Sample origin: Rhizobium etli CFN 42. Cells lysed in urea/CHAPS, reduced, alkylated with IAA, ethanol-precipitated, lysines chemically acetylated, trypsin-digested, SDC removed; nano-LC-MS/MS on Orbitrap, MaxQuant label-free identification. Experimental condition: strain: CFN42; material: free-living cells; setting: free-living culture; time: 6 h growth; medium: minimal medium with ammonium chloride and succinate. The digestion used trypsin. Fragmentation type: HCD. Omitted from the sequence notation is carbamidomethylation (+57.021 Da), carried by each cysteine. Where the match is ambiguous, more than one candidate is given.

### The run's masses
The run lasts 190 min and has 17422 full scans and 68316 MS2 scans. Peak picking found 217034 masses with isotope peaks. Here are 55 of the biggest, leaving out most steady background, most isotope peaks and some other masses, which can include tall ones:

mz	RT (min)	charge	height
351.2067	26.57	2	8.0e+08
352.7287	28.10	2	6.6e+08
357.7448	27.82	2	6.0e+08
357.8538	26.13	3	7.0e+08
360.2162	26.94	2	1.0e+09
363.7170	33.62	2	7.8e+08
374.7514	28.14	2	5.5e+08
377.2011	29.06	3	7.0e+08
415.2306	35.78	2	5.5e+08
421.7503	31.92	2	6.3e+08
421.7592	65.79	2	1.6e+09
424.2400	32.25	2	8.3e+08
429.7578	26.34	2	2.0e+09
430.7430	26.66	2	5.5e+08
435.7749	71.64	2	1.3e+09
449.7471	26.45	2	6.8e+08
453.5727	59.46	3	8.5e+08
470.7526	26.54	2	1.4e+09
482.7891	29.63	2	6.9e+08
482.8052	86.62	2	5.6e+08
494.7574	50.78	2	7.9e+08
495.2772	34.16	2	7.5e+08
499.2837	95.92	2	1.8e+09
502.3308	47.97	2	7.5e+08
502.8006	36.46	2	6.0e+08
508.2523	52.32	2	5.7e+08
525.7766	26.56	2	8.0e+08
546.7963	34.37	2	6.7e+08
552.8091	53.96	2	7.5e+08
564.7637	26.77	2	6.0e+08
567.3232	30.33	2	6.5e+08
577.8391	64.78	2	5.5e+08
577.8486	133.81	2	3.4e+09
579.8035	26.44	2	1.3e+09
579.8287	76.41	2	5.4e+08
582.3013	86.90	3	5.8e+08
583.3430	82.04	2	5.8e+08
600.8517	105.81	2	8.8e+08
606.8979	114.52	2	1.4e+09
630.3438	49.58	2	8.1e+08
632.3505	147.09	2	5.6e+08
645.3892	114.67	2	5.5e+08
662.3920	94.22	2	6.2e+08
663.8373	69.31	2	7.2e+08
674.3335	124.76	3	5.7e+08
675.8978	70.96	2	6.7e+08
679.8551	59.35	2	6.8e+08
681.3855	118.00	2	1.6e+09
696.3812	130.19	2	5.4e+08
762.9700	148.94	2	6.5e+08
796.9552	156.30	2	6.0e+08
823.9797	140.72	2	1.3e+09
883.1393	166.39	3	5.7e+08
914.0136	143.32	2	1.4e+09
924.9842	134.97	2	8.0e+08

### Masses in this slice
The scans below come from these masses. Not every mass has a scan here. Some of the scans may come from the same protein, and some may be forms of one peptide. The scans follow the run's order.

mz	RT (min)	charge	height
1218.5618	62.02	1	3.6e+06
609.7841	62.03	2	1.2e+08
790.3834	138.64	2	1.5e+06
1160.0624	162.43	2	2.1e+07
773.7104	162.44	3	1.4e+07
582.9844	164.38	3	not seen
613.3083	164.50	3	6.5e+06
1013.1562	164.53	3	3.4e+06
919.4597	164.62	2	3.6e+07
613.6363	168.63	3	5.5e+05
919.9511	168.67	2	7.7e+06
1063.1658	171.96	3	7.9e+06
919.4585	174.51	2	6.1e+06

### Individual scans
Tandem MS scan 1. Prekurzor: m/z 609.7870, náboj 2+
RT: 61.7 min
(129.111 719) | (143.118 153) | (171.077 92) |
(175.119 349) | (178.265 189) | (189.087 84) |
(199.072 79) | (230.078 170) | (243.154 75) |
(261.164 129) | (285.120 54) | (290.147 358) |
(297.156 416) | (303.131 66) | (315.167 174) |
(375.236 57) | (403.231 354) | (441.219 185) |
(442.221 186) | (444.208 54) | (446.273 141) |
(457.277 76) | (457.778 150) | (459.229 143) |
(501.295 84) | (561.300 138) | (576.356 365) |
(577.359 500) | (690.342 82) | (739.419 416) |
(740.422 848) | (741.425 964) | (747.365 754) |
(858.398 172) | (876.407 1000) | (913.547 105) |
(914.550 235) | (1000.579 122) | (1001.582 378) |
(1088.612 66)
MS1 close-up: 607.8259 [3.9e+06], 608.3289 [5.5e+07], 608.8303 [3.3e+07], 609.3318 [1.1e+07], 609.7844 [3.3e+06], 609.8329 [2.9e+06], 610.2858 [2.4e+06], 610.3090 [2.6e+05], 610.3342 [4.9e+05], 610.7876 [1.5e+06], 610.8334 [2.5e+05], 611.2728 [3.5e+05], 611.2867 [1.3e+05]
Match: GDGIEGEDASLR, 99%
Protein: Outer membrane protein assembly factor BamA (omp1, Q2K8Y0)
Peak labels:
- 175.12: y1
- 230.08: b3
- 375.24: y3
- 446.27: y4
- 561.30: y5
- 690.34: y6
- 747.37: y7
- 858.40: y8-H2O
- 876.41: y8

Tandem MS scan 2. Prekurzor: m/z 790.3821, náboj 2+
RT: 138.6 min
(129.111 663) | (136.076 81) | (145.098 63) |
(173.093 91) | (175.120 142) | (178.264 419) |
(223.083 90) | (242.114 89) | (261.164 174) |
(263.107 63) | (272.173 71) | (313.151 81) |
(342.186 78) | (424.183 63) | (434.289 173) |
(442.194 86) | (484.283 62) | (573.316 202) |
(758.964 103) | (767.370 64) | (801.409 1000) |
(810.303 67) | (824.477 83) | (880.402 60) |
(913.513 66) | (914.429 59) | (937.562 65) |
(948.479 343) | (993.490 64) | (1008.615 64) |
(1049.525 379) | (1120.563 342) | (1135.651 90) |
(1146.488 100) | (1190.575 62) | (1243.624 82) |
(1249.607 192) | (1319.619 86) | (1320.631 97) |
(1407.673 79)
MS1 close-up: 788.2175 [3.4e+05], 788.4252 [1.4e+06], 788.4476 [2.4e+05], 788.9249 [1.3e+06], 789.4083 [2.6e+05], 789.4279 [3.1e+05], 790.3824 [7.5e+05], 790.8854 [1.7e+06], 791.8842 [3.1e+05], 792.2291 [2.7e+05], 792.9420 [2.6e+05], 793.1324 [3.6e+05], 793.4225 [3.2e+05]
Match: TASAEATFPMPGFPR, 99%
Protein: Outer membrane protein assembly factor BamA (omp1, Q2K8Y0)
Peak labels:
- 145.10: a2
- 173.09: b2
- 175.12: y1
- 242.11: b3-H2O
- 272.17: y2
- 313.15: b4-H2O
- 442.19: b5-H2O
- 573.32: y5
- 801.41: y7
- 948.48: y8
- 1049.53: y9
- 1120.56: y10
- 1249.61: y11
- 1407.67: y13

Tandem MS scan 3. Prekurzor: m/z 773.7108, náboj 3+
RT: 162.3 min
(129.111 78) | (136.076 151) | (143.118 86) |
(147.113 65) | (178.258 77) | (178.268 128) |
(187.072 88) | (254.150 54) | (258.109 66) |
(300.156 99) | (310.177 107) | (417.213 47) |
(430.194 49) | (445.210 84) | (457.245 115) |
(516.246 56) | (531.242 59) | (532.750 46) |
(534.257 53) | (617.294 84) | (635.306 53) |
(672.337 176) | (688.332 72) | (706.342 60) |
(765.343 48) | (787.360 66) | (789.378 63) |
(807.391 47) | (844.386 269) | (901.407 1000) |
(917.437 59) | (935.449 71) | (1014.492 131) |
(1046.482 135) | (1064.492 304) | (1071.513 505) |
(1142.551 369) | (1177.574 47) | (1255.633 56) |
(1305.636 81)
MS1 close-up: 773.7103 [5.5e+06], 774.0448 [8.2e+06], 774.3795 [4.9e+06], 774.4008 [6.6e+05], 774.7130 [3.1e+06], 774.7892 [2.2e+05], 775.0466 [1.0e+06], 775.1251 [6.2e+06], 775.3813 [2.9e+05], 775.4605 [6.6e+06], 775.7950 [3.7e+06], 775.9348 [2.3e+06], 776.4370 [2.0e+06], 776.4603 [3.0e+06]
Match: EGIYATATQEIAGLGGDSQFYK, 99%
Protein: Outer membrane protein assembly factor BamA (omp1, Q2K8Y0)
Peak labels:
- 136.08: Imm-Y
- 147.11: y1
- 187.07: b2
- 258.11: QE internal
- 300.16: b3
- 310.18: y2
- 430.19: ATQE internal
- 445.21: b4-H2O
- 457.25: y3
- 516.25: b5-H2O
- 534.26: b5
- 617.29: b6-H2O
- 635.31: b6
- 672.34: y5
- 688.33: b7-H2O
- 706.34: b7
- 787.36: y6
- 789.38: b8-H2O
- 807.39: b8
- 844.39: y7
- 901.41: y8
- 917.44: b9-H2O
- 935.45: b9
- 1014.49: y9
- 1046.48: b10-H2O
- 1064.49: b10
- 1071.51: y10
- 1142.55: y11
- 1177.57: b11
- 1255.63: y12
- 1305.64: b13

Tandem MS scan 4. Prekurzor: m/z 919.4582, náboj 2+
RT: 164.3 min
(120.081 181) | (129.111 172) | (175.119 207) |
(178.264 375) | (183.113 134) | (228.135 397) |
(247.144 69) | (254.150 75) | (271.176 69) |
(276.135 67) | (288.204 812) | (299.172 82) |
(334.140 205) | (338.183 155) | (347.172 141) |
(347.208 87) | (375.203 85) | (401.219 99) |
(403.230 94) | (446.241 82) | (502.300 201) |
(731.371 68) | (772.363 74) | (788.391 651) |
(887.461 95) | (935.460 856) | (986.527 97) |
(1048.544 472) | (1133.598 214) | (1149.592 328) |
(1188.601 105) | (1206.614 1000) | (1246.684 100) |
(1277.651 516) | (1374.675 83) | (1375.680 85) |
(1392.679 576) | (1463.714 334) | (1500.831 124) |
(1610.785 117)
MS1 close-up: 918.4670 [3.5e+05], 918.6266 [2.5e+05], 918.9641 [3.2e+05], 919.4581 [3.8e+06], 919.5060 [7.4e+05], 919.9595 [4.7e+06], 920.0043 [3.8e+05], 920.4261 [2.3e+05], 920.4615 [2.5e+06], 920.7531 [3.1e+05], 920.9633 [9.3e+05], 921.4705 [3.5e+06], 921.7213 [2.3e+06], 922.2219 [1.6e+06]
Match: GAVFADAGTLFGNDVDLR, 99%
Protein: Outer membrane protein assembly factor BamA (omp1, Q2K8Y0)
Peak labels:
- 120.08: Imm-F
- 175.12: y1
- 228.14: b3
- 247.14: VF internal
- 271.18: y2-NH3
- 288.20: y2
- 334.14: FAD internal
- 347.21: a4
- 375.20: b4
- 403.23: y3
- 446.24: b5
- 502.30: y4
- 731.37: y6
- 772.36: b9-H2O
- 788.39: y7
- 935.46: y8
- 1048.54: y9
- 1149.59: y10
- 1188.60: y11-H2O
- 1206.61: y11
- 1277.65: y12
- 1374.68: y13-H2O
- 1375.68: y13-H2O isotope
- 1392.68: y13
- 1463.71: y14
- 1610.79: y15

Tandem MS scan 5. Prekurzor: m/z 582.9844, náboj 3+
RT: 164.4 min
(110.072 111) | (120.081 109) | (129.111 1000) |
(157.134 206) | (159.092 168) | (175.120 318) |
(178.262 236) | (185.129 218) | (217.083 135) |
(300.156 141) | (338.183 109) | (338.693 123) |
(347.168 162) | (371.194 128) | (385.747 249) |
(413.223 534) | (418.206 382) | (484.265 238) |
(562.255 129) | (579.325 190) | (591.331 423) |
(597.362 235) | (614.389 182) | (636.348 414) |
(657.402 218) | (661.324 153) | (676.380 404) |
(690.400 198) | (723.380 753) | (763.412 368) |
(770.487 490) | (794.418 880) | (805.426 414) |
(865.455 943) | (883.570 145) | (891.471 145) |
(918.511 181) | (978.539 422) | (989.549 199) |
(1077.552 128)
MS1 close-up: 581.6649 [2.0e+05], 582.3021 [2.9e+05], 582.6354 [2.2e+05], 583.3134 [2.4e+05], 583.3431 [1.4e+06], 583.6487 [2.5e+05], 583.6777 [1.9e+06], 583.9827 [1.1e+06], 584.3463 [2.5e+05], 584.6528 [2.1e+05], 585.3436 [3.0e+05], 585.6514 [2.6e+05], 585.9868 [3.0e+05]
Match: ASVGVGVVWQSPFGSLR with an M+1 precursor, 90%
Protein: Outer membrane protein assembly factor BamA (omp1, Q2K8Y0)
Peak labels:
- 120.08: Imm-F
- 159.09: Imm-W
- 175.12: y1
- 338.69: y6^2
- 579.33: y5
- 676.38: y6
- 763.41: y7
- 891.47: y8
- 1077.55: y9

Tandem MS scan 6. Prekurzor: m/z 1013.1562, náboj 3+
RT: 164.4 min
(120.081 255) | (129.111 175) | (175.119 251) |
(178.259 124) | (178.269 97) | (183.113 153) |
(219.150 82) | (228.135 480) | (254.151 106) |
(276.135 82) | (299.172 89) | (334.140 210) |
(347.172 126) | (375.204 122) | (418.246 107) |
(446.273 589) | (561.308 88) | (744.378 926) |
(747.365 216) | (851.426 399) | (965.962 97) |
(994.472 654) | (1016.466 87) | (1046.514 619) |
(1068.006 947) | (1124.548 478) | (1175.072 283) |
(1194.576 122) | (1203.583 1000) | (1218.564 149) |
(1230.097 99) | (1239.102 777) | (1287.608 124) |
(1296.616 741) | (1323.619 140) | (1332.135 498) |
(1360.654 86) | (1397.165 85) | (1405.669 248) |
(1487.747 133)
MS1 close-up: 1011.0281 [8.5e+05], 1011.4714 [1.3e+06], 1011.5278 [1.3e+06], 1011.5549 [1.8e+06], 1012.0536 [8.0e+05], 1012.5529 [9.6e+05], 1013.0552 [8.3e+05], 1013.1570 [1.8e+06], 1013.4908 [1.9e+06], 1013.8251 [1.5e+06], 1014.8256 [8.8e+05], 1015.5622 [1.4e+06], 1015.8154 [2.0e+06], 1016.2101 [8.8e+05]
Compared with scan 4, the neutral mass is about 1199.54 Da heavier. Shared peaks include scan 4's b3, b4 and y1. Shifted by that mass: scan 4's y2 to 1487.75 (y14 here).
Match: GAVFADAGTLFGNDVDLRGDGIEGEDASLR, 99%
Protein: Outer membrane protein assembly factor BamA (omp1, Q2K8Y0)
Peak labels:
- 120.08: Imm-F
- 175.12: y1
- 228.14: b3
- 334.14: FAD internal
- 375.20: b4
- 446.27: y4
- 744.38: y14^2
- 747.37: y7
- 851.43: y16^2
- 965.96: y18^2
- 994.47: y19^2
- 1046.51: y10
- 1068.01: y20^2
- 1124.55: y21^2
- 1175.07: y22^2
- 1194.58: y23-H2O^2
- 1203.58: y23^2
- 1218.56: y12
- 1397.17: y27-NH3^2
- 1405.67: y27^2
- 1487.75: y14

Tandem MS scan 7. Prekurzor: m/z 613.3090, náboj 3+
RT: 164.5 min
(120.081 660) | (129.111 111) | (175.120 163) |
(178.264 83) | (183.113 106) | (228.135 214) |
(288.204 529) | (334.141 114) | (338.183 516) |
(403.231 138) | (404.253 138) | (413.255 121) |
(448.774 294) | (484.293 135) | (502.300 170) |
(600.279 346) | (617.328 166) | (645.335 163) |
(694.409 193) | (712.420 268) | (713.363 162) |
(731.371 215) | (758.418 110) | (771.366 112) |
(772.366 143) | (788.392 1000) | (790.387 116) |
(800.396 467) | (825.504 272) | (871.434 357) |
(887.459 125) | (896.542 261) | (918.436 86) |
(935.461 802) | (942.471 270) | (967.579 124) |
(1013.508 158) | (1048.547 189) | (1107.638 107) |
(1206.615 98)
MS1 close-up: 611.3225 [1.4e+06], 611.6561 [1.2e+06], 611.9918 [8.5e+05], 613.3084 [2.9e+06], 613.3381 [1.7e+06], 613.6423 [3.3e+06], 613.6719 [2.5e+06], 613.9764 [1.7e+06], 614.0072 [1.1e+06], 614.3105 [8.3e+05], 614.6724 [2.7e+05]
Same neutral mass as scan 4, at another charge and at about the same time. Shared peaks include scan 4's y2, y3, y4, y6, y7, y8, y9 and y11.
Match: GAVFADAGTLFGNDVDLR, 99%
Protein: Outer membrane protein assembly factor BamA (omp1, Q2K8Y0)
Peak labels:
- 120.08: Imm-F
- 175.12: y1
- 228.14: b3
- 288.20: y2
- 334.14: FAD internal
- 403.23: y3
- 484.29: y4-H2O
- 502.30: y4
- 617.33: y5
- 713.36: y6-H2O
- 731.37: y6
- 771.37: y7-NH3
- 772.37: b9-H2O
- 788.39: y7
- 918.44: y8-NH3
- 935.46: y8
- 1048.55: y9
- 1206.62: y11
Apparently also in the isolation window: LRPMLTLAAASLFDYR (3+), giving y2 338.18, y4 600.28, b6 712.42, y6 800.40, b7 825.50, y7 871.43, b8 896.54, y8 942.47, b9 967.58, y9 1013.51

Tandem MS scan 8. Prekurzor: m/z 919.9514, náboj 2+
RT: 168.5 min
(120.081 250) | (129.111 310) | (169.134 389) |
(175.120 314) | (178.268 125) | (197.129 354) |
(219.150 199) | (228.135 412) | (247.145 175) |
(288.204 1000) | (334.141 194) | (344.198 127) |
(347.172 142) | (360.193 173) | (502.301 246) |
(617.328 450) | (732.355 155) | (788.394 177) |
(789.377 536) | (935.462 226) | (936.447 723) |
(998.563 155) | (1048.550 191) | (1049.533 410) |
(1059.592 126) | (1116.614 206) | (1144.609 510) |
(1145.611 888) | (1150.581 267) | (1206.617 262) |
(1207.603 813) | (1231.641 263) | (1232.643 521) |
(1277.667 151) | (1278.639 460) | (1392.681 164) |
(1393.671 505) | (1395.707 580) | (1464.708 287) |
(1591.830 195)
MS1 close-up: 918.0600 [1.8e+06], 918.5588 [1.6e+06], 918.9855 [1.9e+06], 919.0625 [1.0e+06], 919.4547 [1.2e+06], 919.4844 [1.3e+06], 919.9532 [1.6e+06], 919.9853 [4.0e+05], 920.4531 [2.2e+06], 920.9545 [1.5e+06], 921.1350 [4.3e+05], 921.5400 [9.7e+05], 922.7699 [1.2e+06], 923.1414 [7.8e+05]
Against scan 7, the neutral mass is about 0.98 Da heavier. The peaks in common include that scan's b3, y1, y2, y4 and y5. Moved by the same mass: scan 7's y6 to 732.36, y7 to 789.38, y8 to 936.45, y9 to 1049.53, y11 to 1207.60.
Match: GAVFADAGTLFGN[+0.9840]DVDLR, 99%
Protein: Outer membrane protein assembly factor BamA (omp1, Q2K8Y0)
Peak labels:
- 120.08: Imm-F
- 175.12: y1
- 219.15: VF-CO internal
- 228.14: b3
- 247.15: VF internal
- 288.20: y2
- 334.14: FAD internal
- 502.30: y4
- 617.33: y5
- 732.36: y6
- 789.38: y7
- 936.45: y8
- 1049.53: y9
- 1150.58: y10
- 1207.60: y11
- 1278.64: y12
- 1393.67: y13
- 1464.71: y14

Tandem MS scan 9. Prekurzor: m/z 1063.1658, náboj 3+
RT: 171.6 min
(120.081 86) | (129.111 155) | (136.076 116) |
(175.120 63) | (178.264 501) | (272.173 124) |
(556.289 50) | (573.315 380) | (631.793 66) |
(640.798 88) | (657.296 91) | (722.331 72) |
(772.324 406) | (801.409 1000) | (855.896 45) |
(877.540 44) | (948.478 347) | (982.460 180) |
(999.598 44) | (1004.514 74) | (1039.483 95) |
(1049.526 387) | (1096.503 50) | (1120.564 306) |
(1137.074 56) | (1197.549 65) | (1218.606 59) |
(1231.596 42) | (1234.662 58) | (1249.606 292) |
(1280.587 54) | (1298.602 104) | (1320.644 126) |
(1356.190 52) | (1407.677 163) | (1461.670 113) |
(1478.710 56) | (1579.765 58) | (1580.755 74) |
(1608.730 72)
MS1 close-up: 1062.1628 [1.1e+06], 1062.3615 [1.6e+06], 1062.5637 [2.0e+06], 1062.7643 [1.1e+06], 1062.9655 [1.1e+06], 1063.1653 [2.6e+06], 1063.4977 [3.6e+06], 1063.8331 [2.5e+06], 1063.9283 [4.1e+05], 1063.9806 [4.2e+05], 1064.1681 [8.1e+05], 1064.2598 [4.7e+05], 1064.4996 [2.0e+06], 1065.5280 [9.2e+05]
Relative to scan 2, this peptide measures about 1607.73 Da heavier. The peaks in common include that scan's y2, y5, y7, y8, y9, y10, y11 and y13.
Match: VRGDNDDPLGGTTYFTASAEATFPMPGFPR, 99%
Protein: Outer membrane protein assembly factor BamA (omp1, Q2K8Y0)
Peak labels:
- 120.08: Imm-F
- 136.08: Imm-Y
- 175.12: y1
- 272.17: y2
- 556.29: y5-NH3
- 573.32: y5
- 640.80: b13-H2O^2
- 657.30: b6
- 722.33: b14-H2O^2
- 772.32: b7
- 801.41: y7
- 948.48: y8
- 982.46: b9
- 1039.48: b10
- 1049.53: y9
- 1096.50: b11
- 1120.56: y10
- 1197.55: b12
- 1231.60: y11-H2O
- 1249.61: y11
- 1280.59: b13-H2O
- 1298.60: b13
- 1320.64: y12
- 1407.68: y13
- 1461.67: b14
- 1478.71: y14
- 1579.77: y15
- 1580.76: y15 isotope
- 1608.73: b15

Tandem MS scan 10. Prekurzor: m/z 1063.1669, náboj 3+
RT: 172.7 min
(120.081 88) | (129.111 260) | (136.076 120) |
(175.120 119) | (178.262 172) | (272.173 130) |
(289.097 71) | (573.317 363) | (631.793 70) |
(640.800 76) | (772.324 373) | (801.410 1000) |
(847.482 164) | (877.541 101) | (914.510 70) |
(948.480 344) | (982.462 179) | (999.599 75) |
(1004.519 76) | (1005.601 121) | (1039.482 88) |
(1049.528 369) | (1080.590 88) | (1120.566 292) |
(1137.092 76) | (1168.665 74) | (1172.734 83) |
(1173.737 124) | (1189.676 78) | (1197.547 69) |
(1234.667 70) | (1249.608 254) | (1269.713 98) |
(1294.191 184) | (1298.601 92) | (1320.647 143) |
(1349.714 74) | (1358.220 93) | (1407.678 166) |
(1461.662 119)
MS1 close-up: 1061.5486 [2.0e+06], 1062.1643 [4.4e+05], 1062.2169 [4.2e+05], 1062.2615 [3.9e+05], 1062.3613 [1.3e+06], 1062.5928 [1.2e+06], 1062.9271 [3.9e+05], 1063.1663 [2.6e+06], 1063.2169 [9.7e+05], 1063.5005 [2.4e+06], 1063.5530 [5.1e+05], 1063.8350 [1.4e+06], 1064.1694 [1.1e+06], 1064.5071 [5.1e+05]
The same precursor as scan 9. The peaks in common include that scan's y5, y7, y8, y9, y10, y11, y12 and y13.
Match: VRGDNDDPLGGTTYFTASAEATFPMPGFPR, 99%
Protein: Outer membrane protein assembly factor BamA (omp1, Q2K8Y0)
Peak labels:
- 120.08: Imm-F
- 136.08: Imm-Y
- 175.12: y1
- 272.17: y2
- 573.32: y5
- 640.80: b13-H2O^2
- 772.32: b7
- 801.41: y7
- 948.48: y8
- 982.46: b9
- 1039.48: b10
- 1049.53: y9
- 1120.57: y10
- 1197.55: b12
- 1249.61: y11
- 1298.60: b13
- 1320.65: y12
- 1407.68: y13
- 1461.66: b14

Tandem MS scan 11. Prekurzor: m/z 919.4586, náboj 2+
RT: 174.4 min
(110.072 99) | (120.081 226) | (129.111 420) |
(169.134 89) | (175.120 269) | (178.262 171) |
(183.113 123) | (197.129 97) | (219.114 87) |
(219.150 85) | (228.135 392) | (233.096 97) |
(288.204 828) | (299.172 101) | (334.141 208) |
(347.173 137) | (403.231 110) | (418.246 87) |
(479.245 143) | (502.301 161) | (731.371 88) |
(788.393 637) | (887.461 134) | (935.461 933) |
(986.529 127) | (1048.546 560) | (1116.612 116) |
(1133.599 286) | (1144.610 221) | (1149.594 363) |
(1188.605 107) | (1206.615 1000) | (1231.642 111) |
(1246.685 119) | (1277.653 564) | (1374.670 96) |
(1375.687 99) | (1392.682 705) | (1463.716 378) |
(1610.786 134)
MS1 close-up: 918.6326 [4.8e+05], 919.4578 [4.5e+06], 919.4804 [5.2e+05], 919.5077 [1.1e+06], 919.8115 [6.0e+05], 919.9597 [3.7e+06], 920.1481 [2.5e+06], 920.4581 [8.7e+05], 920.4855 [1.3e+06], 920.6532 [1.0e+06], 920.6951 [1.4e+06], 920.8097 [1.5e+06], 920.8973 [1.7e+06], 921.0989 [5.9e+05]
Same precursor as scan 4, but 10 min later. The peaks in common include scan 4's y8, y9, y10, y11, y12, y13, y14 and y15.
Match: GAVFADAGTLFGNDVDLR, 99%
Protein: Outer membrane protein assembly factor BamA (omp1, Q2K8Y0)
Peak labels:
- 120.08: Imm-F
- 175.12: y1
- 219.11: FA internal
- 228.14: b3
- 288.20: y2
- 334.14: FAD internal
- 403.23: y3
- 502.30: y4
- 731.37: y6
- 788.39: y7
- 935.46: y8
- 1048.55: y9
- 1149.59: y10
- 1188.61: y11-H2O
- 1206.62: y11
- 1277.65: y12
- 1374.67: y13-H2O
- 1392.68: y13
- 1463.72: y14
- 1610.79: y15

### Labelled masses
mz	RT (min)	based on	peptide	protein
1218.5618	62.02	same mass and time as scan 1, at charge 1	GDGIEGEDASLR	omp1
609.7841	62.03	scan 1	GDGIEGEDASLR	omp1
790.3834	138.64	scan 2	TASAEATFPMPGFPR	omp1
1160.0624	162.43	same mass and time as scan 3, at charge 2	EGIYATATQEIAGLGGDSQFYK	omp1
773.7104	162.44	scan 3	EGIYATATQEIAGLGGDSQFYK	omp1
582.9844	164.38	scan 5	ASVGVGVVWQSPFGSLR with an M+1 precursor	omp1
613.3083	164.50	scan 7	GAVFADAGTLFGNDVDLR	omp1
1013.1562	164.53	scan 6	GAVFADAGTLFGNDVDLRGDGIEGEDASLR	omp1
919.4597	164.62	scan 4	GAVFADAGTLFGNDVDLR	omp1
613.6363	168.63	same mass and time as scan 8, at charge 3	GAVFADAGTLFGN[+0.9840]DVDLR	omp1
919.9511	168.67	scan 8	GAVFADAGTLFGN[+0.9840]DVDLR	omp1
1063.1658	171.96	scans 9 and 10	VRGDNDDPLGGTTYFTASAEATFPMPGFPR	omp1
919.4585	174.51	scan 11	GAVFADAGTLFGNDVDLR	omp1

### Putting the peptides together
- Scans 1, 2, 3, 4, 5, 6, 7, 8, 9, 10 and 11: 7 peptides of Outer membrane protein assembly factor BamA (omp1, Q2K8Y0). These scans cover residues 591-612, 672-701 and 707-753 of its 779 residues.